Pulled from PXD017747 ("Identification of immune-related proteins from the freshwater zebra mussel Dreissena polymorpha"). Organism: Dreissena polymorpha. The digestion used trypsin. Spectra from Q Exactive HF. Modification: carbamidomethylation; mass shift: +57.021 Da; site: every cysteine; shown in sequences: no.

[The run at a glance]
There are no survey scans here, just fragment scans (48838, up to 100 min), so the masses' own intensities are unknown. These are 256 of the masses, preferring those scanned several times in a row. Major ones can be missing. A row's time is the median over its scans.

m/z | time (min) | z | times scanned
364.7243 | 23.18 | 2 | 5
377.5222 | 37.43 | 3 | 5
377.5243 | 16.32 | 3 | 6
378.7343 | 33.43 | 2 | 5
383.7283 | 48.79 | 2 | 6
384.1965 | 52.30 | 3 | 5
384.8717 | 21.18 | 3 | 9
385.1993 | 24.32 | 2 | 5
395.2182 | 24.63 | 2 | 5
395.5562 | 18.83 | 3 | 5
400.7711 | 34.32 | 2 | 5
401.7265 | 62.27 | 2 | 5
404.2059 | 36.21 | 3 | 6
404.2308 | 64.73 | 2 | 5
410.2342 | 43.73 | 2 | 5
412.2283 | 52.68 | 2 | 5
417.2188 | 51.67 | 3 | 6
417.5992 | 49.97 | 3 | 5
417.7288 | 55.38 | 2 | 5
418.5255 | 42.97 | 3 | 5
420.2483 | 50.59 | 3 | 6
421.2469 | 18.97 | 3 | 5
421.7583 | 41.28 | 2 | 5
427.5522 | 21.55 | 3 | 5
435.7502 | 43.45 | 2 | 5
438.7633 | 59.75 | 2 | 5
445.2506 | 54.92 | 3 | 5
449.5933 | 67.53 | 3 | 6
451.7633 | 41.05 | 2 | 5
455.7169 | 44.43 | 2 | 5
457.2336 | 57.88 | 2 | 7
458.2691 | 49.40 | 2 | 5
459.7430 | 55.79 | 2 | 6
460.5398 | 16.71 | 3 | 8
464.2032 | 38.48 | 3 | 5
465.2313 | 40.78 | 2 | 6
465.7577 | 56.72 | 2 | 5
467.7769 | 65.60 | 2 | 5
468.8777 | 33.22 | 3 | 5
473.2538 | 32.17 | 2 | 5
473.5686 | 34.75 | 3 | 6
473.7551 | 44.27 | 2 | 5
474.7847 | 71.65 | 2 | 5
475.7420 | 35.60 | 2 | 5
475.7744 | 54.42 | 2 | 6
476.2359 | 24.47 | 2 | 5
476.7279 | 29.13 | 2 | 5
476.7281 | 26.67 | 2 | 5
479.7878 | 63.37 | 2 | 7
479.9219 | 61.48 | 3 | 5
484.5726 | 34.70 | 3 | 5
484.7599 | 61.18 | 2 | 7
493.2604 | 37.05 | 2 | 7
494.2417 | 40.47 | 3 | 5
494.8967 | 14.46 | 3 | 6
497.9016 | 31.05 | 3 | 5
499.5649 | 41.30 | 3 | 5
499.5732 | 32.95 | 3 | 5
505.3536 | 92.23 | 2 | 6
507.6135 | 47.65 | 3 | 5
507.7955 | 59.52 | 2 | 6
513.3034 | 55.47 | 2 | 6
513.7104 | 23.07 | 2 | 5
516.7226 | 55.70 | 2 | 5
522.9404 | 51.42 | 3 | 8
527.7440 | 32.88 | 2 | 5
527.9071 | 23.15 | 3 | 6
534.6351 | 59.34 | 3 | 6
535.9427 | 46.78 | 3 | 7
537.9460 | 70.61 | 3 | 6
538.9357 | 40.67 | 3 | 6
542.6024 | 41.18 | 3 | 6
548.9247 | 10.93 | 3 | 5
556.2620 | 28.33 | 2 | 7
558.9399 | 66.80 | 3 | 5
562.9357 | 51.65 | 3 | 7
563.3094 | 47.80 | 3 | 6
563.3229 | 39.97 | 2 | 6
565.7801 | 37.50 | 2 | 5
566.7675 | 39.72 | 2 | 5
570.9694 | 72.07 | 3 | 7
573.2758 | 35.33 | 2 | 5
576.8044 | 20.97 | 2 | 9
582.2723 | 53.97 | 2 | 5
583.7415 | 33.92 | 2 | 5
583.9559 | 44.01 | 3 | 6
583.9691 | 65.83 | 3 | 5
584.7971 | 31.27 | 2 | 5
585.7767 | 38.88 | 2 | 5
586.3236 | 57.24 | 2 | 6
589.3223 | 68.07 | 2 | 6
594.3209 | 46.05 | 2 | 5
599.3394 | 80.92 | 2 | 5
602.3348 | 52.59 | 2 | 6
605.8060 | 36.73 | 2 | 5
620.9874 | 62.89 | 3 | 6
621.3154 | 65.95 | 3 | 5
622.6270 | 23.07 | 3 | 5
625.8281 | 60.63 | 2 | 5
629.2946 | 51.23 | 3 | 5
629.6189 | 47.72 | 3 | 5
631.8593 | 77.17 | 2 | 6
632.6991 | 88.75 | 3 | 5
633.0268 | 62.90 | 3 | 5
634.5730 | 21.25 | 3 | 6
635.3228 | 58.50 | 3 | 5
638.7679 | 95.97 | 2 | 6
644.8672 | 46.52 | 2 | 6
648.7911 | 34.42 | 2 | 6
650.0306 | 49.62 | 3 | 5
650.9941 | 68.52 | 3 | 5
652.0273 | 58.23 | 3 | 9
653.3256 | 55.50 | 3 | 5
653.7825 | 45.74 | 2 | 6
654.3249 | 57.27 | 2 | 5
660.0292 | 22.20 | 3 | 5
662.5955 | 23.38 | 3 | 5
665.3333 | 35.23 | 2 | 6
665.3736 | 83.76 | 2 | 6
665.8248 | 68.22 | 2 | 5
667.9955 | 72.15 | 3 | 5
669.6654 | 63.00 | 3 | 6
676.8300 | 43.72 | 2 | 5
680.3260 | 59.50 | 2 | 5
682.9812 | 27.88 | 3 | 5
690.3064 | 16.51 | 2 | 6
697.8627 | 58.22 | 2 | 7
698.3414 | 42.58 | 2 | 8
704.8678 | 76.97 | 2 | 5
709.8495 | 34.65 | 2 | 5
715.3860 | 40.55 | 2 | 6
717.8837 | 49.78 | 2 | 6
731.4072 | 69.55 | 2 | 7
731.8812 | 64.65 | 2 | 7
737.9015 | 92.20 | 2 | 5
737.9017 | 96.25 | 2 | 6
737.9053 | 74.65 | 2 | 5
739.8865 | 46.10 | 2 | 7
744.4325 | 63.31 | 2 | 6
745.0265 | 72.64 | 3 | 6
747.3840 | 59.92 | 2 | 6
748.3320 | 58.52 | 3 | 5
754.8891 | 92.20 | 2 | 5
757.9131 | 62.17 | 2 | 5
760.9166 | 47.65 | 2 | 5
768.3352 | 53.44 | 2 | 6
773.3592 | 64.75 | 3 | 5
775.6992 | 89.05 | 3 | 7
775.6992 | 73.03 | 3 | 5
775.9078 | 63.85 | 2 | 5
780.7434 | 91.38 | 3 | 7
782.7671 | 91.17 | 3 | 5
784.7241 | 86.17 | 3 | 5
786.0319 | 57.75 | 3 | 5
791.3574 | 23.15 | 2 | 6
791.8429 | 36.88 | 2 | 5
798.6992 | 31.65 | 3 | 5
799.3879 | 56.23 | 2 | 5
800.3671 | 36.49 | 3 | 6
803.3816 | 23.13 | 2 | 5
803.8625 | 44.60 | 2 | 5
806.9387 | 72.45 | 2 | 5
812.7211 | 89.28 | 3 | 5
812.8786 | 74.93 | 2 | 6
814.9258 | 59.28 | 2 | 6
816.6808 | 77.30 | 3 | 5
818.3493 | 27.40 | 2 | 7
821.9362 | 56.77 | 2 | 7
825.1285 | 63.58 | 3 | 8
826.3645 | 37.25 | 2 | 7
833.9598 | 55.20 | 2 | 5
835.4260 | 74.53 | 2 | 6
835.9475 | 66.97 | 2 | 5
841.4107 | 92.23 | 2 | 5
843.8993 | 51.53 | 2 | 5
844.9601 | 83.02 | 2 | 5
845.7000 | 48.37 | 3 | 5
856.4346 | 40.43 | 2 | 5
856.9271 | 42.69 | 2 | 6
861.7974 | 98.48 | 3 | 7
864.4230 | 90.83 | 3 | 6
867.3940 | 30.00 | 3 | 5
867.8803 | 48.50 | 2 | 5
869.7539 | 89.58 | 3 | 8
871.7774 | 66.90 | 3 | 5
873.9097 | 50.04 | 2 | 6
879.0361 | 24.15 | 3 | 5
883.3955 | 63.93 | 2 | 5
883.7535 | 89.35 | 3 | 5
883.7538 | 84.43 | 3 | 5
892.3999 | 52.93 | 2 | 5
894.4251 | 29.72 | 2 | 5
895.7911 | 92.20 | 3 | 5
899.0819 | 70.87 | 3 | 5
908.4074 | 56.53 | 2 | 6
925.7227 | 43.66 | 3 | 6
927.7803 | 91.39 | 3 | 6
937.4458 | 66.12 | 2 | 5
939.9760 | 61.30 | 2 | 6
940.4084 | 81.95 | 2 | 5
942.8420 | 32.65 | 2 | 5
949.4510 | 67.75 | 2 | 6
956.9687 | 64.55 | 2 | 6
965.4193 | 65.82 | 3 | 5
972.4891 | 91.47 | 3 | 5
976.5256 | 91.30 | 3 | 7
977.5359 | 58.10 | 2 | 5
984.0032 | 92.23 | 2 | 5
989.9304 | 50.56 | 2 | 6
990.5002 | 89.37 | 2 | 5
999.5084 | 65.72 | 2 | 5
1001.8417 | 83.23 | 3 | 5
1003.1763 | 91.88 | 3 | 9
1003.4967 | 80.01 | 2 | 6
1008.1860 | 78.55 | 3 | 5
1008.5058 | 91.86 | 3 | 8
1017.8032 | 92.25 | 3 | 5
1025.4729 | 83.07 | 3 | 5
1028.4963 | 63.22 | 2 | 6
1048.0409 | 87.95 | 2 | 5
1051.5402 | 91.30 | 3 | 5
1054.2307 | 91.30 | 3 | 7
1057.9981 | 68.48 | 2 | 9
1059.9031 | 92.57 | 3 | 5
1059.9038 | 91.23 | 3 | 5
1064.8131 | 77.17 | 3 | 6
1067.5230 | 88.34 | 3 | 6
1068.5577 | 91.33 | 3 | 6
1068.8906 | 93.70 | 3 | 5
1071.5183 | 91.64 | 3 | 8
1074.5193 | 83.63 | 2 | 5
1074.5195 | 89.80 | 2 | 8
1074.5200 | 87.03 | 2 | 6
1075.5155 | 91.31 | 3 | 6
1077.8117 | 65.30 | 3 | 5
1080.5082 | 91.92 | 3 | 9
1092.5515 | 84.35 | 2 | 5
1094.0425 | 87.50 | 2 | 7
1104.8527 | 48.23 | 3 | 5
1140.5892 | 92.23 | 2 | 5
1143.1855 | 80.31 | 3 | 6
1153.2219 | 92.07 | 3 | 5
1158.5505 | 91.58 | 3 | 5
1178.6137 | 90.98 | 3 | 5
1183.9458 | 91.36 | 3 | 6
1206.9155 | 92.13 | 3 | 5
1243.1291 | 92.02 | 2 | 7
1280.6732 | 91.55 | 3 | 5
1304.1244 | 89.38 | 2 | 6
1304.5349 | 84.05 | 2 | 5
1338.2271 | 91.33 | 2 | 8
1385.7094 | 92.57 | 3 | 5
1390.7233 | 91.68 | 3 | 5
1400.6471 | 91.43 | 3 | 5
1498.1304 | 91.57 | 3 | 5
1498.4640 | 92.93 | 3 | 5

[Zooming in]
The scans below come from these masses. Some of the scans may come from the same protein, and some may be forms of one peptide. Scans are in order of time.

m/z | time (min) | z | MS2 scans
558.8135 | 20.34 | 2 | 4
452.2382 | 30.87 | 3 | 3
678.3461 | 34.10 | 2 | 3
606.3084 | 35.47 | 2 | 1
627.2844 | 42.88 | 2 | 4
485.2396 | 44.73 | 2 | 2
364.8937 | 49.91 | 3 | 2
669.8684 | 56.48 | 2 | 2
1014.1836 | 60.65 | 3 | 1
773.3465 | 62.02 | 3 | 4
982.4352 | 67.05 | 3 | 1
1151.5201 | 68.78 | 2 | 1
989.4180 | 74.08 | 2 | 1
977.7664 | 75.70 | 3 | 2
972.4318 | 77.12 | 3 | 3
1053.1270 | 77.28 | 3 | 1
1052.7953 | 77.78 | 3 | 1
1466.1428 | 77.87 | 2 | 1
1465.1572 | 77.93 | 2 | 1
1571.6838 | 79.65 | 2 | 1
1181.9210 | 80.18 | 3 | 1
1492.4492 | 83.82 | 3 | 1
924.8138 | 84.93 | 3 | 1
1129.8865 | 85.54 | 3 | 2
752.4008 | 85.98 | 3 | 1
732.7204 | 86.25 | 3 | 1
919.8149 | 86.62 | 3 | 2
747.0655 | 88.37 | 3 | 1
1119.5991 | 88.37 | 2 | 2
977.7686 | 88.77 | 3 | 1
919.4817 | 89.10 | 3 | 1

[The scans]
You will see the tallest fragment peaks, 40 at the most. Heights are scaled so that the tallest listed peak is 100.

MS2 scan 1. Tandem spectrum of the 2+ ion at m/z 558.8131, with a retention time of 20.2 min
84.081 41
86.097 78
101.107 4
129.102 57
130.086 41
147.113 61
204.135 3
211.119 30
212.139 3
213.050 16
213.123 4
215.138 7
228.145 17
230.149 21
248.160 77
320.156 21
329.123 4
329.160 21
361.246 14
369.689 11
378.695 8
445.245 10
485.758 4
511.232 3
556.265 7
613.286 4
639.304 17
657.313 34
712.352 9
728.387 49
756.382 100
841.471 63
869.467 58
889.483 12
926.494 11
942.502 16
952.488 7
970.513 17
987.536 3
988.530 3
Marked peaks:
y1 +K: 147.113
y2 +T: 248.160
y3 +I: 361.246
y8: 889.483
y8^2: 445.245
b2 +AR: 228.145
b5 +PCA: 556.265
b6 +T: 657.313
b6^2: 329.160
b7 +V: 756.382
b7^2: 378.695
b8 +I: 869.467
b9 +T: 970.513
b9^2: 485.758
y1-18: 129.102
y1-17: 130.086
y2-18: 230.149
b2-17: 211.119
b6-18: 639.304
b6-18^2: 320.156
b7-18^2: 369.689
a7: 728.387
a8: 841.471
int(IT): 215.138
immonium K-17: 84.081
immonium L/I: 86.097
immonium K: 101.107
Possible peptides:
1. ARPCATVITK - 0.99
Protein: Alpha-2-macroglobulin (DPMN_107739, A0A9D4K7I7)

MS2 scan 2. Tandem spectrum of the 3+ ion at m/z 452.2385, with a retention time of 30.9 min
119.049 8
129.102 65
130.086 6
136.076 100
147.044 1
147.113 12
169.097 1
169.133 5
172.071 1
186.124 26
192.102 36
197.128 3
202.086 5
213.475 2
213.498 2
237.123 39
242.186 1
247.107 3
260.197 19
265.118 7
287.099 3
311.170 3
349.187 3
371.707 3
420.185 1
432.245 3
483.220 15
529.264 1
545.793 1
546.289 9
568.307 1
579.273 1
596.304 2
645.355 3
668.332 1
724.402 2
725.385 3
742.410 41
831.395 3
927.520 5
Marked peaks:
y1 +K: 147.113
y2 +L: 260.197
y4 +GD: 432.245
y5 +N: 546.289
y6 +V: 645.355
y7 +P: 742.410
y7^2: 371.707
y9 +GK: 927.520
y10^2 +Y: 545.793
b2 +YT: 265.118
y1-18: 129.102
y1-17: 130.086
y2-18: 242.186
y5-17: 529.264
y7-18: 724.402
y7-17: 725.385
b2-18: 247.107
a2: 237.123
int(PV-28): 169.133
int(NG): 172.071
int(GK): 186.124
int(PV): 197.128
int(NGD): 287.099
int(PVN): 311.170
int(YGK): 349.187
int(PVNGD): 483.220
int(PVNGDL): 596.304
immonium Y: 136.076
Possible peptides:
1. YTYGKPVNGDLK - 0.99
Protein: Alpha-2-macroglobulin (DPMN_107739, A0A9D4K7I7)

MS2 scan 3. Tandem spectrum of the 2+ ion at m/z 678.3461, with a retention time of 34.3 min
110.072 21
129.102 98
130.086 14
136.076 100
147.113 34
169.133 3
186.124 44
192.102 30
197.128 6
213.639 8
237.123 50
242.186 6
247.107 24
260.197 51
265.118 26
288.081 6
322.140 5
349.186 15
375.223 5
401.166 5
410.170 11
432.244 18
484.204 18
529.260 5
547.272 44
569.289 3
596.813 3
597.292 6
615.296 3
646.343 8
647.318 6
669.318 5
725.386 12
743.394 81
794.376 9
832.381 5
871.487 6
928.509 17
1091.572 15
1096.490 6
Compared with scan 2, this peptide measures about 0.98 Da heavier. The peaks in common include that scan's b2, y1, y2 and y4. Moved by the same mass: scan 2's y5 to 547.272, y6 to 646.343, y7 to 743.394, y9 to 928.509.
Marked peaks:
y1 +K: 147.113
y2 +L: 260.197
y3 +D: 375.223
y4 +G: 432.244
y5 +N[Deamidated]: 547.272
y6 +V: 646.343
y7 +P: 743.394
y8 +K: 871.487
y9 +G: 928.509
y10 +Y: 1091.572
y11^2 +T: 596.813
b2 +YT: 265.118
b10: 1096.490
y1-18: 129.102
y1-17: 130.086
y2-18: 242.186
y5-18: 529.260
y7-18: 725.386
b2-18: 247.107
b3-18: 410.170
a2: 237.123
int(PV-28): 169.133
int(GK): 186.124
int(PV): 197.128
int(N[Deamidated]GD): 288.081
int(TYG): 322.140
int(YGK): 349.186
int(N[Deamidated]GDL): 401.166
int(PVN[Deamidated]GD): 484.204
immonium Y: 136.076
Possible peptides:
1. YTYGKPVN[Deamidated]GDLK - 0.99
Protein: Alpha-2-macroglobulin (DPMN_107739, A0A9D4K7I7)

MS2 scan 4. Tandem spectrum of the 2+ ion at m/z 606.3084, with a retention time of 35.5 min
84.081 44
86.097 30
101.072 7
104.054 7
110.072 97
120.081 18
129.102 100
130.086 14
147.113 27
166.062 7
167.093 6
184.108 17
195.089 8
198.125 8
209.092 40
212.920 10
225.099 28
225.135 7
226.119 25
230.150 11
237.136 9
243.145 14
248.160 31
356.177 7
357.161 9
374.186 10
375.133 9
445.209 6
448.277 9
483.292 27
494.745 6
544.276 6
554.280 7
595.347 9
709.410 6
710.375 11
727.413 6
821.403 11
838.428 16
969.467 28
Marked peaks:
y1 +K: 147.113
y2 +T: 248.160
y4 +SI: 448.277
y5 +F: 595.347
y6 +D: 710.375
y7 +Q: 838.428
y8 +M: 969.467
b2 +NK: 243.145
b3 +M: 374.186
y1-18: 129.102
y1-17: 130.086
y2-18: 230.150
y7-17: 821.403
b2-18: 225.135
b2-17: 226.119
b3-18: 356.177
b3-17: 357.161
int(MQD): 375.133
immonium K-17: 84.081
immonium L/I: 86.097
immonium Q: 101.072
immonium M: 104.054
immonium F: 120.081
Possible peptides:
1. NKMQDFSITK - 0.99
Protein: Vitellinogen open beta-sheet domain-containing protein (DPMN_105046, A0A9D4HE49)

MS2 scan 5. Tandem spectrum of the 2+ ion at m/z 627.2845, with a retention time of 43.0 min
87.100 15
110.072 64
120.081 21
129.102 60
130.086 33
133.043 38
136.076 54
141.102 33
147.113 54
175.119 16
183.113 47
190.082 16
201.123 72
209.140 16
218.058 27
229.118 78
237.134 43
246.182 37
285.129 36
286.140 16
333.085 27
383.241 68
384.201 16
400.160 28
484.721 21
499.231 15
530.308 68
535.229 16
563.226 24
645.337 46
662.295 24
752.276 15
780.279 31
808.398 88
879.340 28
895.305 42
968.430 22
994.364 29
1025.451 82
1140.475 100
Marked peaks:
y1 +K: 147.113
y2 +V: 246.182
y3 +H: 383.241
y4 +F: 530.308
y5 +D: 645.337
y6 +Y: 808.398
y7 +C: 968.430
y7^2: 484.721
y8 +G: 1025.451
y9 +D: 1140.475
b2 +ID: 229.118
b3 +G: 286.140
y1-18: 129.102
y1-17: 130.086
a2: 201.123
int(HV-28): 209.140
int(GC): 218.058
int(HV): 237.134
int(DGC): 333.085
int(FHV): 384.201
int(DFH): 400.160
int(DFHV): 499.231
int(YDFH): 563.226
immonium H: 110.072
immonium F: 120.081
immonium C(cam): 133.043
immonium Y: 136.076
Possible peptides:
1. IDGCYDFHVK - 0.99
Protein: Alpha-2-macroglobulin (DPMN_107739, A0A9D4K7I7)

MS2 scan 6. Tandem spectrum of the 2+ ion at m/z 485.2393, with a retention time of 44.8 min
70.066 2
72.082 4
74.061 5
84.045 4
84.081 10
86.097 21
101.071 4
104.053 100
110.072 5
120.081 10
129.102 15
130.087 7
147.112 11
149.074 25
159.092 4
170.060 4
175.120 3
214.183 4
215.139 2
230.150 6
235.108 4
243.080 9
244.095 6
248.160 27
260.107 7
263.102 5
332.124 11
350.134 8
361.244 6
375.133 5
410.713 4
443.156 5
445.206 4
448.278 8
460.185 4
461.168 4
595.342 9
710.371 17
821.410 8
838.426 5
Relative to scan 4, this peptide measures about 242.14 Da lighter. Recurring here: scan 4's y1, y2, y4, y5, y6 and y7.
Marked peaks:
y1 +K: 147.112
y2 +T: 248.160
y3 +I: 361.244
y4 +S: 448.278
y5 +F: 595.342
y6 +D: 710.371
y7 +Q: 838.426
b2 +MQ: 260.107
b3 +D: 375.133
y1-18: 129.102
y1-17: 130.087
y2-18: 230.150
y7-17: 821.410
y7-18^2: 410.713
b2-17: 243.080
int(IT): 215.139
int(FS): 235.108
int(QD): 244.095
int(DF): 263.102
int(DFS-18): 332.124
int(DFS): 350.134
immonium T: 74.061
immonium Q-17: 84.045
immonium K-17: 84.081
immonium L/I: 86.097
immonium Q: 101.071
immonium M: 104.053
immonium F: 120.081
Possible peptides:
1. MQDFSITK - 0.99
Protein: Vitellinogen open beta-sheet domain-containing protein (DPMN_105046, A0A9D4HE49)

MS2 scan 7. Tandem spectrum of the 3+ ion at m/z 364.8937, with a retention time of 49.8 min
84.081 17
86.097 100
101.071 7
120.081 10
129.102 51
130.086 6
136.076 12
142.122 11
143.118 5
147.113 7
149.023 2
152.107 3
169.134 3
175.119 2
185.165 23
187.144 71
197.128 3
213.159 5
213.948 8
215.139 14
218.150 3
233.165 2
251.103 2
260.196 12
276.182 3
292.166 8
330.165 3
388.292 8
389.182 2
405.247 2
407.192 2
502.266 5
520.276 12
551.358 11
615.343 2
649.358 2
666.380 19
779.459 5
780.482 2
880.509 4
Marked peaks:
y1 +K: 147.113
y2 +L: 260.196
y3 +K: 388.292
y4 +Y: 551.358
y4^2: 276.182
y5 +D: 666.380
y6 +I: 779.459
y7 +T: 880.509
b2 +VL: 213.159
y1-18: 129.102
y1-17: 130.086
y5-17: 649.358
a2: 185.165
int(LT-28): 187.144
int(LT-18): 197.128
int(LT): 215.139
int(YK): 292.166
int(TID): 330.165
int(YKL): 405.247
int(DYK): 407.192
int(IDYK): 520.276
immonium K-17: 84.081
immonium L/I: 86.097
immonium Y: 136.076
Possible peptides:
1. VLTIDYKLK - 0.99
Protein: Alpha-2-macroglobulin (DPMN_107739, A0A9D4K7I7)

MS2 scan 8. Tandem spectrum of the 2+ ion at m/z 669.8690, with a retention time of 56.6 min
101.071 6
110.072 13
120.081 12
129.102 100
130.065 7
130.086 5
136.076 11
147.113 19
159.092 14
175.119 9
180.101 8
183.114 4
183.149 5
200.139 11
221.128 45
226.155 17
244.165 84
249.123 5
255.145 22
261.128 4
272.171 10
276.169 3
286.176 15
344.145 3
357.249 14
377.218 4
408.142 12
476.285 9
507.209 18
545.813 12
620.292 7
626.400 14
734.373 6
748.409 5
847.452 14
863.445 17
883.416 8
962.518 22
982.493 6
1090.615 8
Marked peaks:
y1 +K: 147.113
y2 +P: 244.165
y3 +L: 357.249
y7: 863.445
y8 +V: 962.518
y9 +K: 1090.615
y9^2: 545.813
b2 +TF: 249.123
b3 +K: 377.218
b4 +V: 476.285
b7 +DEY: 883.416
b8 +V: 982.493
y1-18: 129.102
y1-17: 130.086
y2-18: 226.155
a2: 221.128
int(FK): 276.169
int(VDE): 344.145
int(DEY): 408.142
int(VDEY): 507.209
immonium F: 120.081
immonium Y: 136.076
Possible peptides:
1. TFKVDEYVLPK - 0.99
Protein: Alpha-2-macroglobulin (DPMN_107739, A0A9D4K7I7)

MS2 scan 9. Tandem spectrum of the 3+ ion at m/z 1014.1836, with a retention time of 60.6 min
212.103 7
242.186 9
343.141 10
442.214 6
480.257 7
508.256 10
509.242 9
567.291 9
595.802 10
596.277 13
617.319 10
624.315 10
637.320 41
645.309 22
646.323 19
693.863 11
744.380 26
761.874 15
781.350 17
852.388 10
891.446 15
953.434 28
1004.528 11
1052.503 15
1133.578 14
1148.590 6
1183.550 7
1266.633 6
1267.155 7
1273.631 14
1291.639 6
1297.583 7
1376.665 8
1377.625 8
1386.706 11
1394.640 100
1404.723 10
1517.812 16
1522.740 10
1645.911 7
Marked peaks:
y8: 891.446
y9 +L: 1004.528
y10^2 +W: 595.802
b12: 1291.639
b13 +I: 1404.723
b12-18: 1273.631
b13-18: 1386.706
Possible peptides:
1. CALVVSAAFCVLIGPYQWLKGSTIDDR selected as M+1 - 0.45
2. CALVVSAAFCVLIGPYQ[Deamidated]WLKGSTIDDR - 0.15
Protein: Uncharacterized protein (DPMN_007197, A0A9D4RY63), if the peptide is right

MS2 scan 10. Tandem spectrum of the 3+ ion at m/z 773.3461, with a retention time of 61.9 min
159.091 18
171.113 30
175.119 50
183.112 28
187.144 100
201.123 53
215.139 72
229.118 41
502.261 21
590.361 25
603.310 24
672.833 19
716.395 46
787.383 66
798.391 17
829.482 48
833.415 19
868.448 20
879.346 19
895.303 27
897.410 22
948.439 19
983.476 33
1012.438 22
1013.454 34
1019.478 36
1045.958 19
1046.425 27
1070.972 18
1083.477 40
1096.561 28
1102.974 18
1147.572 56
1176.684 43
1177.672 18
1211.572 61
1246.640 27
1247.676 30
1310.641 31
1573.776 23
Compared with scan 5, the neutral mass is about 1064.46 Da heavier. Recurring here: that scan's b2. Moved by the same mass: scan 5's y1 to 1211.572 (y10 here), y2 to 1310.641 (y11 here).
Marked peaks:
y1 +R: 175.119
y7: 897.410
y8 +D: 1012.438
y9 +A: 1083.477
y10 +K: 1211.572
y11 +V: 1310.641
y18^2: 1102.974
b2 +ID: 229.118
y7-64: 833.415
y8-64: 948.439
y9-64: 1019.478
y10-64: 1147.572
y11-64: 1246.640
y18-64^2: 1070.972
a2: 201.123
Possible peptides:
1. IDGCYDFHVKADEM[Oxidation]ELGFR - 0.90
Protein: Alpha-2-macroglobulin (DPMN_107739, A0A9D4K7I7)

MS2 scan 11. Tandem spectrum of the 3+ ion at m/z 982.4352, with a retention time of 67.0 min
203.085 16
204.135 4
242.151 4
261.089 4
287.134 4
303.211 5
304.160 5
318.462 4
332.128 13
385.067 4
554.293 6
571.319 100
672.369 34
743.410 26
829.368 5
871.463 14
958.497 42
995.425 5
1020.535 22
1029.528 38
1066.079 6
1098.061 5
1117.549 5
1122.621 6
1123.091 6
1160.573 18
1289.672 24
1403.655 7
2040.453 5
Marked peaks: -
Possible peptides: no peptide assigned

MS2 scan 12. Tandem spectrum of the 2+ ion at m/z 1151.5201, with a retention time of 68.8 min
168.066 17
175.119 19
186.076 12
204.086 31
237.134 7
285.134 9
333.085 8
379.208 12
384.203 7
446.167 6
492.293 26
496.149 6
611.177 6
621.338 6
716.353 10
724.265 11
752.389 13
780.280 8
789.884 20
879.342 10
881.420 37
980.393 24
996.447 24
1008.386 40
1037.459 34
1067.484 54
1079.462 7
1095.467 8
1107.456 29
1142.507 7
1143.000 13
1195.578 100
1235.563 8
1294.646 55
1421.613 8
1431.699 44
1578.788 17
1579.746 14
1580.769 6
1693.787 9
Relative to scan 10, this peptide measures about 15.99 Da lighter. The peaks in common include that scan's y1. Shifted by that mass: that scan's y7 to 881.420, y8 to 996.447, y9 to 1067.484, y10 to 1195.578, y11 to 1294.646.
Marked peaks:
y1 +R: 175.119
y3 +GF: 379.208
y4 +L: 492.293
y5 +E: 621.338
y7 +EM: 881.420
y8 +D: 996.447
y9 +A: 1067.484
y10 +K: 1195.578
y11 +V: 1294.646
y12 +H: 1431.699
y12^2: 716.353
y13 +F: 1578.788
y13^2: 789.884
y14 +D: 1693.787
y17^2 +GCY: 1037.459
b4: 446.167
b6 +YD: 724.265
b8 +FH: 1008.386
b9 +V: 1107.456
b10 +K: 1235.563
b12 +AD: 1421.613
a8: 980.393
a9: 1079.462
parent-18^2: 1142.507
parent-17^2: 1143.000
int(HV): 237.134
int(FH): 285.134
int(DGC): 333.085
int(FHV): 384.203
int(DGCY): 496.149
Possible peptides:
1. IDGCYDFHVKADEMELGFR - 0.99
Protein: Alpha-2-macroglobulin (DPMN_107739, A0A9D4K7I7)

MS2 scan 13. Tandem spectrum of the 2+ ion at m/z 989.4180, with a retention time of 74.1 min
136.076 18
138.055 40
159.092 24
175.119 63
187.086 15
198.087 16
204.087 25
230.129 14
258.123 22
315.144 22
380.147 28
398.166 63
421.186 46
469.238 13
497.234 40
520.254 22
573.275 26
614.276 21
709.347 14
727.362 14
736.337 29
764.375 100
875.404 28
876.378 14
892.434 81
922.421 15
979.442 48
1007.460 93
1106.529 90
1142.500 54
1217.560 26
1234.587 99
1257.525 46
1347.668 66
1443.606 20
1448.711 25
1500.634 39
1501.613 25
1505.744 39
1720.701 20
Marked peaks:
y1 +R: 175.119
y5: 573.275
y6 +Y: 736.337
y7 +W: 922.421
y8 +G: 979.442
y9 +Y: 1142.500
y10 +D: 1257.525
y11 +W: 1443.606
y12 +G: 1500.634
y14 +GY: 1720.701
b2 +AW: 258.123
b3 +G: 315.144
a2: 230.129
immonium Y: 136.076
immonium W: 159.092
Possible peptides:
1. AWGYGWDYGWYSSSHR - 0.99
Protein: Alpha-2-macroglobulin (DPMN_107739, A0A9D4K7I7)
Apparently also in the isolation window: LDTGSGTLQVDQPFVMDR/2 at m/z 989.98, with y3 421.186, y4 520.254, y6 764.375, y7 892.434, y8 1007.460, y9 1106.529, y10 1234.587, y11 1347.668, y12 1448.711, y13 1505.744

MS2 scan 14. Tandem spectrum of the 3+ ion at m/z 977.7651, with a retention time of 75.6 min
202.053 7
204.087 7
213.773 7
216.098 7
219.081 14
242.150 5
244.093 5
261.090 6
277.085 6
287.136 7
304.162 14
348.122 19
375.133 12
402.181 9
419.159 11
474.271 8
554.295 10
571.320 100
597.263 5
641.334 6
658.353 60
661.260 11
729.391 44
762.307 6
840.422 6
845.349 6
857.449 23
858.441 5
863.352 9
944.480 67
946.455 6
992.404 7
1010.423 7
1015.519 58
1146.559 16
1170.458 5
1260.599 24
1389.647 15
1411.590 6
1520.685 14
Marked peaks:
y2 +ER: 304.162
y4 +GI: 474.271
y5 +P: 571.320
y6 +S: 658.353
y7 +A: 729.391
y8 +Q: 857.449
y9 +S: 944.480
y10 +A: 1015.519
y11 +M: 1146.559
y12 +N: 1260.599
y13 +E: 1389.647
y14 +M: 1520.685
b2 +AM[Oxidation]: 219.081
b3 +E: 348.122
b4 +A: 419.159
b7 +GGQ: 661.260
b8 +T: 762.307
b9 +T: 863.352
b10 +F: 1010.423
b11 +C: 1170.458
b13 +LQ: 1411.590
y2-17: 287.136
y5-17: 554.295
y8-17: 840.422
b7-64: 597.263
b9-18: 845.349
int(SQ): 216.098
int(LQ): 242.150
int(EN): 244.093
int(ME): 261.090
int(M[Oxidation]E): 277.085
int(MEN): 375.133
int(CLQ): 402.181
Possible peptides:
1. AM[Oxidation]EAGGQTTFCLQMENMASQASPGIER - 0.99
Protein: Alpha-2-macroglobulin (DPMN_107739, A0A9D4K7I7)

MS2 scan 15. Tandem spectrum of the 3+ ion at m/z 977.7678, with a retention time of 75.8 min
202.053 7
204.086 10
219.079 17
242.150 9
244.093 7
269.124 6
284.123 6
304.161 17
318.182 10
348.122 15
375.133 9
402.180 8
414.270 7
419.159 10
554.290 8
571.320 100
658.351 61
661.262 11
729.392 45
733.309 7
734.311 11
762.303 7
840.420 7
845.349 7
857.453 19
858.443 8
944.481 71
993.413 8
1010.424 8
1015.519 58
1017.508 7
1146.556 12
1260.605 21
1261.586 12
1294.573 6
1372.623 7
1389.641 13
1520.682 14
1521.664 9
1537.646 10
The same precursor as scan 14 and at about the same time. Shared peaks include that scan's y7, y8, y9, y10, y11, y12, y13 and y14.
Marked peaks:
y2 +ER: 304.161
y5 +PGI: 571.320
y6 +S: 658.351
y7 +A: 729.392
y8 +Q: 857.453
y9 +S: 944.481
y10 +A: 1015.519
y11 +M: 1146.556
y12 +N: 1260.605
y13 +E: 1389.641
y14 +M: 1520.682
b2 +AM[Oxidation]: 219.079
b3 +E: 348.122
b4 +A: 419.159
b7 +GGQ: 661.262
b8 +T: 762.303
b10 +TF: 1010.424
y5-17: 554.290
y8-17: 840.420
y13-17: 1372.623
b3-64: 284.123
b9-18: 845.349
a8: 734.311
int(LQ): 242.150
int(EN): 244.093
int(MEN): 375.133
int(CLQ): 402.180
Possible peptides:
1. AM[Oxidation]EAGGQTTFCLQMENMASQASPGIER - 0.99
Protein: Alpha-2-macroglobulin (DPMN_107739, A0A9D4K7I7)

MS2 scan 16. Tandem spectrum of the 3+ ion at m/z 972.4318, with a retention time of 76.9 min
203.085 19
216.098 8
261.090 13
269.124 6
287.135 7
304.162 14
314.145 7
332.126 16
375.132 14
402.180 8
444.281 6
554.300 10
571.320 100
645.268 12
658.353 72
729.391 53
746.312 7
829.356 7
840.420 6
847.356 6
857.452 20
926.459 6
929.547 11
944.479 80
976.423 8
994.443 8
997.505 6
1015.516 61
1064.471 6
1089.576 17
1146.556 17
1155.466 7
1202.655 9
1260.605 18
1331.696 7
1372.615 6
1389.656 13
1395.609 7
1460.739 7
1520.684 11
Compared with scan 14, this peptide measures about 16.00 Da lighter. The peaks in common include scan 14's y7, y8, y9, y10, y11, y12, y13 and y14. Shifted by that mass: scan 14's b2 to 203.085, b3 to 332.126, b7 to 645.268, b8 to 746.312, b9 to 847.356.
Marked peaks:
y2 +ER: 304.162
y5 +PGI: 571.320
y6 +S: 658.353
y7 +A: 729.391
y8 +Q: 857.452
y9 +S: 944.479
y10 +A: 1015.516
y11 +M: 1146.556
y12 +N: 1260.605
y13 +E: 1389.656
y14 +M: 1520.684
b2 +AM: 203.085
b3 +E: 332.126
b7: 645.268
b8 +T: 746.312
b9 +T: 847.356
b10 +F: 994.443
b13 +CLQ: 1395.609
y2-17: 287.135
y5-17: 554.300
y8-17: 840.420
y9-18: 926.459
y10-18: 997.505
y13-17: 1372.615
b9-18: 829.356
b10-18: 976.423
int(SQ): 216.098
int(ME): 261.090
int(AGGQ): 314.145
int(MEN): 375.132
int(CLQ): 402.180
Possible peptides:
1. AMEAGGQTTFCLQMENMASQASPGIER - 0.99
Protein: Alpha-2-macroglobulin (DPMN_107739, A0A9D4K7I7)

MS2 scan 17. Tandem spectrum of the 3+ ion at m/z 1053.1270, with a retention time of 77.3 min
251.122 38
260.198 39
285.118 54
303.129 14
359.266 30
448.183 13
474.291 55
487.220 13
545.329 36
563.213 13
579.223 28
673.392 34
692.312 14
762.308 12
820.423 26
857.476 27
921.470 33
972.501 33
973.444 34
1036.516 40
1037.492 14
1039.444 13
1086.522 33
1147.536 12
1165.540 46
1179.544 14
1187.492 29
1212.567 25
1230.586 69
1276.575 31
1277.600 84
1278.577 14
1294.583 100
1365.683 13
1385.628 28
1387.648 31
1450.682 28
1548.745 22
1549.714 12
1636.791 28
Marked peaks:
y2 +LK: 260.198
y3 +V: 359.266
y4 +D: 474.291
y5 +A: 545.329
y6 +Q: 673.392
y7 +M[Oxidation]: 820.423
y8 +T: 921.470
y10 +ED: 1165.540
y11 +E: 1294.583
y13 +GV: 1450.682
b5: 579.223
b6 +L: 692.312
b10: 1187.492
y8-64: 857.476
y9-64: 972.501
y10-18: 1147.536
y11-64: 1230.586
y11-18: 1276.575
b7-17: 762.308
a2: 251.122
int(FGNE): 448.183
Possible peptides:
1. MFGNELSYNMYGANNGVEEDTM[Oxidation]QADVLK selected as M+1 - 0.85
2. MFGNELSYNMYGANN[Deamidated]GVEEDTM[Oxidation]QADVLK - 0.10
Protein: Vitellinogen open beta-sheet domain-containing protein (DPMN_105046, A0A9D4HE49)

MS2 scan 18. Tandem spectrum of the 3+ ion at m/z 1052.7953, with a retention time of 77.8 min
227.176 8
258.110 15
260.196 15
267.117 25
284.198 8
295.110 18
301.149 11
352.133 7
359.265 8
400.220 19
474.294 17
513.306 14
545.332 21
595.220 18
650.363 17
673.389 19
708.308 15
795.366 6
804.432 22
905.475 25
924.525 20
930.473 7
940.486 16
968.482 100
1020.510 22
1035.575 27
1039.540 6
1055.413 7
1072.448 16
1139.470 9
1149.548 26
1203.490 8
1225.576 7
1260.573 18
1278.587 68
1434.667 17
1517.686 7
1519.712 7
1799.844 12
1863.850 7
Marked peaks:
y2 +LK: 260.196
y3 +V: 359.265
y4 +D: 474.294
y5 +A: 545.332
y6 +Q: 673.389
y7 +M: 804.432
y8 +T: 905.475
y9 +D: 1020.510
y10 +E: 1149.548
y11 +E: 1278.587
y13 +GV: 1434.667
b2 +M[Oxidation]F: 295.110
b3 +G: 352.133
b5 +NE: 595.220
b6 +L: 708.308
b9 +SYN: 1072.448
b10 +M: 1203.490
y11-18: 1260.573
b9-17: 1055.413
a2: 267.117
Possible peptides:
1. M[Oxidation]FGNELSYNMYGANNGVEEDTMQADVLK - 0.99
Protein: Vitellinogen open beta-sheet domain-containing protein (DPMN_105046, A0A9D4HE49)

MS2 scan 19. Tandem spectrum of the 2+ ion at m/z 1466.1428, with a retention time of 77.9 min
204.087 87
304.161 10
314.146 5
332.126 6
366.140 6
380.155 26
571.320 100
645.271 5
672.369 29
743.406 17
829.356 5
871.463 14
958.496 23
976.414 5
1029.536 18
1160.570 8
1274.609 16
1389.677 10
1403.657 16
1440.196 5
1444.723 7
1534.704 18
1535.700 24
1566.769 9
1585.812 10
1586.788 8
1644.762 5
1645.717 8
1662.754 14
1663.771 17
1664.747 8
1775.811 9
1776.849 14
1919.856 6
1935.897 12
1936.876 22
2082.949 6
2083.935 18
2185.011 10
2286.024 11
Marked peaks:
y2 +ER: 304.161
y5 +PGI: 571.320
y15: 1664.747
b3 +AME: 332.126
b7: 645.271
y17-18: 1919.856
b9-18: 829.356
b10-18: 976.414
int(AGGQ): 314.146
Possible peptides:
1. AMEAGGQTTFCLQMENM[Oxidation]ASQASPGIER - 0.35
2. AMEAGGQTTFCLQM[Oxidation]ENMASQASPGIER - 0.25
Protein: Alpha-2-macroglobulin (DPMN_107739, A0A9D4K7I7), if the peptide is right

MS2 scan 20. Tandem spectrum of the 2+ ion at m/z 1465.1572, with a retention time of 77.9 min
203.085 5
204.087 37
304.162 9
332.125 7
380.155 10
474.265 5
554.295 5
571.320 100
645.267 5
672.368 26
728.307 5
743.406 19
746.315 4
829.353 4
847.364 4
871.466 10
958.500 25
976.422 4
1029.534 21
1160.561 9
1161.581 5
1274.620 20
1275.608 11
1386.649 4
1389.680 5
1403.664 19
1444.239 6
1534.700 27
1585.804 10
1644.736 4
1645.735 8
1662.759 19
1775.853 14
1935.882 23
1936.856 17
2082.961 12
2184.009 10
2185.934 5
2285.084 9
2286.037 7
Marked peaks: -
Possible peptides: unassigned

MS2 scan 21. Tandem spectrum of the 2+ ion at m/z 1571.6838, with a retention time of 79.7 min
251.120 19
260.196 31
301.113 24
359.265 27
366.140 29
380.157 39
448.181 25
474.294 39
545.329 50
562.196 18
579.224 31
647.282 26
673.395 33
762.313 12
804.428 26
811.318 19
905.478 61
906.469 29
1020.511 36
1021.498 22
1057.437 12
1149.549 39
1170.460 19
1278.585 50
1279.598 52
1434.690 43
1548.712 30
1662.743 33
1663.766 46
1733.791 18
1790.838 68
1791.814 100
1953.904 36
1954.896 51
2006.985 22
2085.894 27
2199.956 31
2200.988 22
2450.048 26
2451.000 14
Marked peaks:
y2 +LK: 260.196
y3 +V: 359.265
y4 +D: 474.294
y5 +A: 545.329
y6 +Q: 673.395
y7 +M: 804.428
y8 +T: 905.478
y9 +D: 1020.511
y10 +E: 1149.549
y11 +E: 1278.585
y13 +GV: 1434.690
y14 +N: 1548.712
y15 +N: 1662.743
y16 +A: 1733.791
y17 +G: 1790.838
y18 +Y: 1953.904
y20 +N[Deamidated]M: 2199.956
y22 +SY: 2450.048
b5: 579.224
b9: 1057.437
b5-17: 562.196
b7-17: 762.313
b10-18: 1170.460
b22-18: 2451.000
a2: 251.120
int(GNE): 301.113
int(FGNE): 448.181
y11+i: 1279.598
y18+i: 1954.896
Possible peptides:
1. MFGNELSYN[Deamidated]MYGANNGVEEDTMQADVLK selected as M+1 - 0.70
2. MFGNELSYNMYGANN[Deamidated]GVEEDTMQADVLK selected as M+1 - 0.10
3. MFGNELSYNMYGAN[Deamidated]NGVEEDTMQADVLK selected as M+1 - 0.10
Protein: Vitellinogen open beta-sheet domain-containing protein (DPMN_105046, A0A9D4HE49)

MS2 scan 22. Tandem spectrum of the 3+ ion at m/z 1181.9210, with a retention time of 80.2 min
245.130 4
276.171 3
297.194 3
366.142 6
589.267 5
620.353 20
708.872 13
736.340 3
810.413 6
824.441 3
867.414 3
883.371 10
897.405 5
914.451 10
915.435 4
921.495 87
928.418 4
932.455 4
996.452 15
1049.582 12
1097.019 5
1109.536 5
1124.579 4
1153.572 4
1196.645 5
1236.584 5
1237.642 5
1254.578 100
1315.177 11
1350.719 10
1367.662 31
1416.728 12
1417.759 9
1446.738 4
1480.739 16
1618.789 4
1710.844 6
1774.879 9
Marked peaks:
y5: 620.353
y7 +GF: 824.441
y8 +P: 921.495
y9 +K: 1049.582
y10 +F: 1196.645
y12 +GY: 1416.728
y12^2: 708.872
y14 +SD: 1618.789
y15^2 +D: 867.414
y26^2: 1480.739
b9: 914.451
b11 +PL: 1124.579
b12 +L: 1237.642
b13 +L: 1350.719
b9-17: 897.405
int(FP): 245.130
int(FK): 276.171
Possible peptides:
1. KEGPGLSMNPLLLTLEDDSDGYFKPGFPYKGR selected as M+2 - 0.90
Protein: Alpha-2-macroglobulin (DPMN_107739, A0A9D4K7I7)

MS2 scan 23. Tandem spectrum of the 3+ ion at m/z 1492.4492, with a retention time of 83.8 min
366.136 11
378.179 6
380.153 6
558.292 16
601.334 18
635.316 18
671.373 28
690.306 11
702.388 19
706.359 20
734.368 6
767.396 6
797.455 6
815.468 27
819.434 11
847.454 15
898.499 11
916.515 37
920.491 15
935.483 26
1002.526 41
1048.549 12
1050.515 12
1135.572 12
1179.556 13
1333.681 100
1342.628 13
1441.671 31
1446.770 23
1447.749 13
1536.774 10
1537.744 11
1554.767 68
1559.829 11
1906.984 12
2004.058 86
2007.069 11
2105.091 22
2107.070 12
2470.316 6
Marked peaks:
y3 +CAK: 378.179
y6 +GTV: 635.316
y7 +A: 706.359
y8 +I: 819.434
y9 +T: 920.491
y10 +Q: 1048.549
y11 +S: 1135.572
y13 +PT: 1333.681
y14 +L: 1446.770
y15 +L: 1559.829
y18 +PSY: 1906.984
y19 +P: 2004.058
y19^2: 1002.526
y20 +T: 2105.091
b8: 935.483
b9 +D: 1050.515
b10 +E: 1179.556
b11 +Y: 1342.628
b12 +V: 1441.671
b13 +L: 1554.767
b21: 2470.316
b6-18: 690.306
b13-18: 1536.774
b13-17: 1537.744
int(PPSYL): 558.292
int(PKFEV): 601.334
int(PPSYLL): 671.373
Possible peptides:
1. TETQTFKVDEYVLPKFEVTITPPSYLLPTSQTIAGTVCAK selected as M+2 - 0.90
Protein: Alpha-2-macroglobulin (DPMN_107739, A0A9D4K7I7)

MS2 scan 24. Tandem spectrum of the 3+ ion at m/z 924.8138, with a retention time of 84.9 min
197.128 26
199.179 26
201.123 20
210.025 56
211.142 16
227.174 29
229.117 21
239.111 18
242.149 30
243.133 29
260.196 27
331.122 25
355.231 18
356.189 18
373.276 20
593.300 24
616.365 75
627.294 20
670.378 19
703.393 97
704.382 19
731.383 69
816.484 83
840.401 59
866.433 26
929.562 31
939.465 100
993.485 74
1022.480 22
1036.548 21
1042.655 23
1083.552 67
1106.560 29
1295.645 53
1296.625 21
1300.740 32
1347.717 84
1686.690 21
Marked peaks:
y2 +IK: 260.196
y3 +I: 373.276
y6 +GAD: 616.365
y7 +S: 703.393
y8 +L: 816.484
y9 +L: 929.562
y10 +L: 1042.655
y12 +EE: 1300.740
b2 +HT: 239.111
b6: 627.294
b8 +NV: 840.401
b9 +V: 939.465
int(LL-28): 199.179
int(VT): 201.123
int(LL): 227.174
int(VE): 229.117
int(EL): 243.133
int(SGAD): 331.122
Possible peptides:
1. HTIM[Oxidation]AGNVVTGEM[Oxidation]VEELLLSGADIIK - 0.90
Protein: GMP reductase (DPMN_171587, A0A9D4DZE6)

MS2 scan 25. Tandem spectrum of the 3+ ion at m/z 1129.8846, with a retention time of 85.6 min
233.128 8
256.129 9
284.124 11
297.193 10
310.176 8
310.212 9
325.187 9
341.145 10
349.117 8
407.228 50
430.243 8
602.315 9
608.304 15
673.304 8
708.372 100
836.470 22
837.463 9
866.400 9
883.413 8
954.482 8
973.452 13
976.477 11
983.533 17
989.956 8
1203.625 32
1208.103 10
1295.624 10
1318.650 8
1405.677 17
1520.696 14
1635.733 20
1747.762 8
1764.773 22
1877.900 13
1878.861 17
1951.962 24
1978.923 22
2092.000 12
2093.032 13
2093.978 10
Marked peaks:
y2 +YK: 310.176
y3 +P: 407.228
y6 +PGF: 708.372
y7 +K: 836.470
y8 +F: 983.533
y10 +GY: 1203.625
y10^2: 602.315
y11 +D: 1318.650
y12 +S: 1405.677
y13 +D: 1520.696
y14 +D: 1635.733
y15 +E: 1764.773
y17 +TL: 1978.923
y17^2: 989.956
y18 +L: 2092.000
y21^2 +PLL: 1208.103
b9: 973.452
y15-17: 1747.762
b2-17: 284.124
b3-17: 341.145
b6-17: 608.304
int(NPL): 325.187
int(SM[Oxidation]N): 349.117
int(FKPG): 430.243
Possible peptides:
1. [Carbamyl]-KEGPGLSM[Oxidation]NPLLLTLEDDSDGYFKPGFPYK - 0.35
Protein: Alpha-2-macroglobulin (DPMN_107739, A0A9D4K7I7), if the peptide is right

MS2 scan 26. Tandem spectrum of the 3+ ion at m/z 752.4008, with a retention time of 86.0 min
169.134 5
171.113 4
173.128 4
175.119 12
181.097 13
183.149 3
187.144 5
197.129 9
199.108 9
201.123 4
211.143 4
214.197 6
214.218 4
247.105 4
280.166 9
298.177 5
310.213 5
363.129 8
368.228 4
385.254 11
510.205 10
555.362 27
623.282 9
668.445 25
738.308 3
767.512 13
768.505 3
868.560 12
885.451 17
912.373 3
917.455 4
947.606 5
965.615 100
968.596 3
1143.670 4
Marked peaks:
y1 +R: 175.119
y3 +PL: 385.254
y5 +GL: 555.362
y6 +I: 668.445
y7 +V: 767.512
y8 +T: 868.560
y9 +P: 965.615
b3 +NTM[Oxidation]: 363.129
b4 +F: 510.205
b5 +I: 623.282
b6 +D: 738.308
b8 +SS: 912.373
y3-17: 368.228
y9-18: 947.606
int(IG): 171.113
int(TV-28): 173.128
int(PT-18): 181.097
int(IP-28): 183.149
int(PT): 199.108
int(TV): 201.123
int(IP): 211.143
int(PTV-18): 280.166
int(PTV): 298.177
Possible peptides:
1. NTM[Oxidation]FIDSSYTIPTVIGLPLR selected as M+1 - 0.99
Protein: Vitellinogen open beta-sheet domain-containing protein (DPMN_105046, A0A9D4HE49)

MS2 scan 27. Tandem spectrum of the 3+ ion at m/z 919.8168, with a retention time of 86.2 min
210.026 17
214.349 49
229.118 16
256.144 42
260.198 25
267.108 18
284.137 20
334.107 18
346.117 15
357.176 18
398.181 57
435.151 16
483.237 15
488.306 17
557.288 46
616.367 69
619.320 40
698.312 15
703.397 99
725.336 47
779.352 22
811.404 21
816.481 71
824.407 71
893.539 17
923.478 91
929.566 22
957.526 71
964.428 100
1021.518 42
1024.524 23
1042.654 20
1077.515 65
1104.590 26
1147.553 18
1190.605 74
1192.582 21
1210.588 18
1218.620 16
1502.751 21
Marked peaks:
y2 +IK: 260.198
y4 +DI: 488.306
y6 +GA: 616.367
y7 +S: 703.397
y8 +L: 816.481
y9 +L: 929.566
y10 +L: 1042.654
b4: 483.237
b7 +AGN: 725.336
b8 +V: 824.407
b9 +V: 923.478
b10 +T: 1024.524
b12 +GE: 1210.588
b23^2: 1192.582
int(VE): 229.118
int(GEM[Oxidation]): 334.107
int(GADI): 357.176
int(TGEM[Oxidation]): 435.151
Possible peptides:
1. HTIMAGNVVTGEM[Oxidation]VEELLLSGADIIK selected as M+1 - 0.99
Protein: GMP reductase (DPMN_171587, A0A9D4DZE6)

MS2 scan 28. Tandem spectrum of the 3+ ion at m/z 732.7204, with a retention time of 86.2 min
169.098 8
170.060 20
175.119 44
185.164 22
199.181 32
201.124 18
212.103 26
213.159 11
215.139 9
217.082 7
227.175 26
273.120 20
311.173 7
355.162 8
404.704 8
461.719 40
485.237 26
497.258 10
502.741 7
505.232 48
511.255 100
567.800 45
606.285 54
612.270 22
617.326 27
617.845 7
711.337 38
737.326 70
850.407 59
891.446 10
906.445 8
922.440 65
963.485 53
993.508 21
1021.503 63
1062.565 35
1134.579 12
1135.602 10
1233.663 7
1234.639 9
Marked peaks:
y1 +R: 175.119
y5: 505.232
y6 +T: 606.285
y7 +M: 737.326
y8 +I: 850.407
y9 +L: 963.485
y10 +V: 1062.565
b5: 612.270
b6 +V: 711.337
b7^2 +P: 404.704
b8 +N: 922.440
b8^2: 461.719
b9 +V: 1021.503
b9^2: 511.255
b10 +I: 1134.579
b10^2: 567.800
b11 +V: 1233.663
b11^2: 617.326
y2-17: 273.120
b9-17^2: 502.741
a9: 993.508
int(VI-28): 185.164
int(LI-28): 199.181
int(PN): 212.103
int(VI): 213.159
int(LI): 227.175
int(VPN): 311.173
Possible peptides:
1. QDRPDVPNVIVLIMTGASDR - 0.99
Protein: VWFA domain-containing protein (DPMN_184267, A0A9D4I4E2)

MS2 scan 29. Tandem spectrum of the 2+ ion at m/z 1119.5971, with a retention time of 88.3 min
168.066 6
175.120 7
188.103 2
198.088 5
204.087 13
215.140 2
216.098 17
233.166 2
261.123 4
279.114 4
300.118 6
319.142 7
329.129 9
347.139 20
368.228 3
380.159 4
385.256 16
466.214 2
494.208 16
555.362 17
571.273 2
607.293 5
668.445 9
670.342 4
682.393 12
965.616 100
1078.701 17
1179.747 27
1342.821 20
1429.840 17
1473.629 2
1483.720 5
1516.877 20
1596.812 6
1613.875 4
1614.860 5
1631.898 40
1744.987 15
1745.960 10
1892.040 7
Marked peaks:
y1 +R: 175.120
y3 +PL: 385.256
y5 +GL: 555.362
y6 +I: 668.445
y9 +PTV: 965.616
y10 +I: 1078.701
y11 +T: 1179.747
y12 +Y: 1342.821
y13 +S: 1429.840
y14 +S: 1516.877
y15 +D: 1631.898
y16 +I: 1744.987
y17 +F: 1892.040
b2 +NT: 216.098
b3 +M: 347.139
b4 +F: 494.208
b5 +I: 607.293
y3-17: 368.228
b2-18: 198.088
b3-18: 329.129
a2: 188.103
a3: 319.142
a4: 466.214
int(TI): 215.140
int(MF): 279.114
Possible peptides:
1. NTMFIDSSYTIPTVIGLPLR - 0.99
Protein: Vitellinogen open beta-sheet domain-containing protein (DPMN_105046, A0A9D4HE49)

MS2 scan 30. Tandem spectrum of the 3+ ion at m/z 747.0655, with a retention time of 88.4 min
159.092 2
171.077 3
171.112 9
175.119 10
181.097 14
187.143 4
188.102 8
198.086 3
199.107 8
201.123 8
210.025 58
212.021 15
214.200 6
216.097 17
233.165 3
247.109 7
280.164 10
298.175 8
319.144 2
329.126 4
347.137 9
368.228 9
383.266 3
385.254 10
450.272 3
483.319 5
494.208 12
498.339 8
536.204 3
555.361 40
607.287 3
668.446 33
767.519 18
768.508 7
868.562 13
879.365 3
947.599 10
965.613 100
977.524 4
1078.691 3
Marked peaks:
y1 +R: 175.119
y3 +PL: 385.254
y4 +L: 498.339
y5 +G: 555.361
y6 +I: 668.446
y7 +V: 767.519
y8 +T: 868.562
y9 +P: 965.613
y9^2: 483.319
y10 +I: 1078.691
b2 +NT: 216.097
b3 +M: 347.137
b4 +F: 494.208
b5 +I: 607.287
y3-17: 368.228
y9-18: 947.599
b2-18: 198.086
b3-18: 329.126
b8-17: 879.365
a2: 188.102
a3: 319.144
int(IG): 171.112
int(PT-18): 181.097
int(PT): 199.107
int(TV): 201.123
int(PTV-18): 280.164
int(PTV): 298.175
int(VIGL): 383.266
Possible peptides:
1. NTMFIDSSYTIPTVIGLPLR selected as M+1 - 0.99
Protein: Vitellinogen open beta-sheet domain-containing protein (DPMN_105046, A0A9D4HE49)

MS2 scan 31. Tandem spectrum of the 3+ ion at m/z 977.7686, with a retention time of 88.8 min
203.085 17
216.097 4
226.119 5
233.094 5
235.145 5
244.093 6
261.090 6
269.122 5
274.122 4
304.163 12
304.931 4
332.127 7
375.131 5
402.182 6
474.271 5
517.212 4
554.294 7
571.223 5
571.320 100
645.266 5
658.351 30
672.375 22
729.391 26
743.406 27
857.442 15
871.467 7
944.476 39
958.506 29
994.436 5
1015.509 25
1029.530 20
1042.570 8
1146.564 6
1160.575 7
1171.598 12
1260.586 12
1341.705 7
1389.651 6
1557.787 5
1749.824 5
Same precursor as scan 15, but 13 min later. A modification may sit on another residue here, which would move the fragments between the two sites. The peaks in common include scan 15's y6, y7, y8, y9, y10, y11, y12 and y13.
Marked peaks:
y2 +ER: 304.163
y4 +GI: 474.271
y5 +P: 571.320
y6 +S: 658.351
y7 +A: 729.391
y8 +Q: 857.442
y9 +S: 944.476
y10 +A: 1015.509
y11 +M: 1146.564
y12 +N: 1260.586
y13 +E: 1389.651
b2 +AM: 203.085
b3 +E: 332.127
b6 +AGG: 517.212
b7 +Q: 645.266
b10 +TTF: 994.436
y5-17: 554.294
int(SQ): 216.097
int(ME-28): 233.094
int(EN): 244.093
int(ME): 261.090
int(CL): 274.122
int(ENM): 375.131
int(CLQ): 402.182
Possible peptides:
1. AMEAGGQTTFCLQM[Oxidation]ENMASQASPGIER - 0.90
Protein: Alpha-2-macroglobulin (DPMN_107739, A0A9D4K7I7)

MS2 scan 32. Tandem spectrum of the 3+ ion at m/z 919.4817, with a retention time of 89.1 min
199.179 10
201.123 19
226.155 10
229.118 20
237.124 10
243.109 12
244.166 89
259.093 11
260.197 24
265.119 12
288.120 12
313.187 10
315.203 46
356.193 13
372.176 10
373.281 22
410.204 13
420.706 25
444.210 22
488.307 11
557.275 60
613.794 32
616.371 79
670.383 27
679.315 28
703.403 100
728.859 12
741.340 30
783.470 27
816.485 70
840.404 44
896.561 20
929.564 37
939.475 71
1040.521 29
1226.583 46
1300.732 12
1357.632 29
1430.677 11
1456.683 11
Compared with scan 24, the neutral mass is about 16.00 Da lighter. Shared peaks include that scan's b9, y2, y3, y6, y7, y8, y9 and y12.
Marked peaks:
y2 +IK: 260.197
y3 +I: 373.281
y4 +D: 488.307
y6 +GA: 616.371
y7 +S: 703.403
y8 +L: 816.485
y9 +L: 929.564
y12 +EEL: 1300.732
b7: 741.340
b8 +V: 840.404
b8^2: 420.706
b9 +V: 939.475
b10 +T: 1040.521
b12 +GE: 1226.583
b12^2: 613.794
b13 +M: 1357.632
b13^2: 679.315
b14 +V: 1456.683
b14^2: 728.859
int(VT): 201.123
int(VE): 229.118
int(AGN): 243.109
int(EE): 259.093
int(TGE): 288.120
int(NVV): 313.187
int(EEL): 372.176
Possible peptides:
1. HTIM[Oxidation]AGNVVTGEMVEELLLSGADIIK - 0.99
Protein: GMP reductase (DPMN_171587, A0A9D4DZE6)

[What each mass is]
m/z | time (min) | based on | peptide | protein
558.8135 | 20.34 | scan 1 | ARPCATVITK | Alpha-2-macroglobulin (A0A9D4K7I7)
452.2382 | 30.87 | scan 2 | YTYGKPVNGDLK | Alpha-2-macroglobulin (A0A9D4K7I7)
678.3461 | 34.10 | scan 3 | YTYGKPVN[Deamidated]GDLK | Alpha-2-macroglobulin (A0A9D4K7I7)
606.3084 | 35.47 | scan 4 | NKMQDFSITK | Vitellinogen open beta-sheet domain-containing protein (A0A9D4HE49)
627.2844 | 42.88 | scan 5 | IDGCYDFHVK | Alpha-2-macroglobulin (A0A9D4K7I7)
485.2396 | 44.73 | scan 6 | MQDFSITK | Vitellinogen open beta-sheet domain-containing protein (A0A9D4HE49)
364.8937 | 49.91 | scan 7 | VLTIDYKLK | Alpha-2-macroglobulin (A0A9D4K7I7)
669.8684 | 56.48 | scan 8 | TFKVDEYVLPK | Alpha-2-macroglobulin (A0A9D4K7I7)
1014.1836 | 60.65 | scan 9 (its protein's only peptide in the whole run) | CALVVSAAFCVLIGPYQWLKGSTIDDR selected as M+1 (only a guess) | Uncharacterized protein (A0A9D4RY63), if the peptide is right (rests on one peptide)
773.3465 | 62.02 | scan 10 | IDGCYDFHVKADEM[Oxidation]ELGFR | Alpha-2-macroglobulin (A0A9D4K7I7)
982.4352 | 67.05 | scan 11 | not assigned | -
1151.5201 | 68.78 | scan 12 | IDGCYDFHVKADEMELGFR | Alpha-2-macroglobulin (A0A9D4K7I7)
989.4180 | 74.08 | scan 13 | AWGYGWDYGWYSSSHR | Alpha-2-macroglobulin (A0A9D4K7I7)
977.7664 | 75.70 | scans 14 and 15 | AM[Oxidation]EAGGQTTFCLQMENMASQASPGIER | Alpha-2-macroglobulin (A0A9D4K7I7)
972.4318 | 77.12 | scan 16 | AMEAGGQTTFCLQMENMASQASPGIER | Alpha-2-macroglobulin (A0A9D4K7I7)
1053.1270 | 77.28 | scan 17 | MFGNELSYNMYGANNGVEEDTM[Oxidation]QADVLK selected as M+1 | Vitellinogen open beta-sheet domain-containing protein (A0A9D4HE49)
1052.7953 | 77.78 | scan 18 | M[Oxidation]FGNELSYNMYGANNGVEEDTMQADVLK | Vitellinogen open beta-sheet domain-containing protein (A0A9D4HE49)
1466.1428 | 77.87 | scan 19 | AMEAGGQTTFCLQMENM[Oxidation]ASQASPGIER (only a guess) | Alpha-2-macroglobulin (A0A9D4K7I7), if the peptide is right
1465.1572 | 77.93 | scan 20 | not assigned | -
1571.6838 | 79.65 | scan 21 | MFGNELSYN[Deamidated]MYGANNGVEEDTMQADVLK selected as M+1 (uncertain) | Vitellinogen open beta-sheet domain-containing protein (A0A9D4HE49)
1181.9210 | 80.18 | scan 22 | KEGPGLSMNPLLLTLEDDSDGYFKPGFPYKGR selected as M+2 | Alpha-2-macroglobulin (A0A9D4K7I7)
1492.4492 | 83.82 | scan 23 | TETQTFKVDEYVLPKFEVTITPPSYLLPTSQTIAGTVCAK selected as M+2 | Alpha-2-macroglobulin (A0A9D4K7I7)
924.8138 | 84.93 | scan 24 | HTIM[Oxidation]AGNVVTGEM[Oxidation]VEELLLSGADIIK | GMP reductase (A0A9D4DZE6)
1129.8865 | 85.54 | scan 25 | [Carbamyl]-KEGPGLSM[Oxidation]NPLLLTLEDDSDGYFKPGFPYK (only a guess) | Alpha-2-macroglobulin (A0A9D4K7I7), if the peptide is right
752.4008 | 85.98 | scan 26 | NTM[Oxidation]FIDSSYTIPTVIGLPLR selected as M+1 | Vitellinogen open beta-sheet domain-containing protein (A0A9D4HE49)
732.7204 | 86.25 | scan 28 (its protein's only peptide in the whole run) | QDRPDVPNVIVLIMTGASDR | VWFA domain-containing protein (A0A9D4I4E2) (rests on one peptide)
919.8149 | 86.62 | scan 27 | HTIMAGNVVTGEM[Oxidation]VEELLLSGADIIK selected as M+1 | GMP reductase (A0A9D4DZE6)
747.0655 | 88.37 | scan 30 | NTMFIDSSYTIPTVIGLPLR selected as M+1 | Vitellinogen open beta-sheet domain-containing protein (A0A9D4HE49)
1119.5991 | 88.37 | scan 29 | NTMFIDSSYTIPTVIGLPLR | Vitellinogen open beta-sheet domain-containing protein (A0A9D4HE49)
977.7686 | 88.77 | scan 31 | AMEAGGQTTFCLQM[Oxidation]ENMASQASPGIER | Alpha-2-macroglobulin (A0A9D4K7I7)
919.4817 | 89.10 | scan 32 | HTIM[Oxidation]AGNVVTGEMVEELLLSGADIIK | GMP reductase (A0A9D4DZE6)

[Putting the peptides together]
- Scans 1, 2, 3, 5, 7, 8, 10, 12, 13, 14, 15, 16, 22, 23 and 31: 10 peptides of Alpha-2-macroglobulin (DPMN_107739, A0A9D4K7I7). These scans cover residues 33-59, 167-175, 232-283, 290-305, 307-335 and 362-393 of its 1786 residues. Scans 19 and 25 may belong here too.
- Scans 4, 6, 17, 18, 21, 26, 29 and 30: 4 peptides of Vitellinogen open beta-sheet domain-containing protein (DPMN_105046, A0A9D4HE49). These scans cover residues 3-30 and 38-67 of its 103 residues.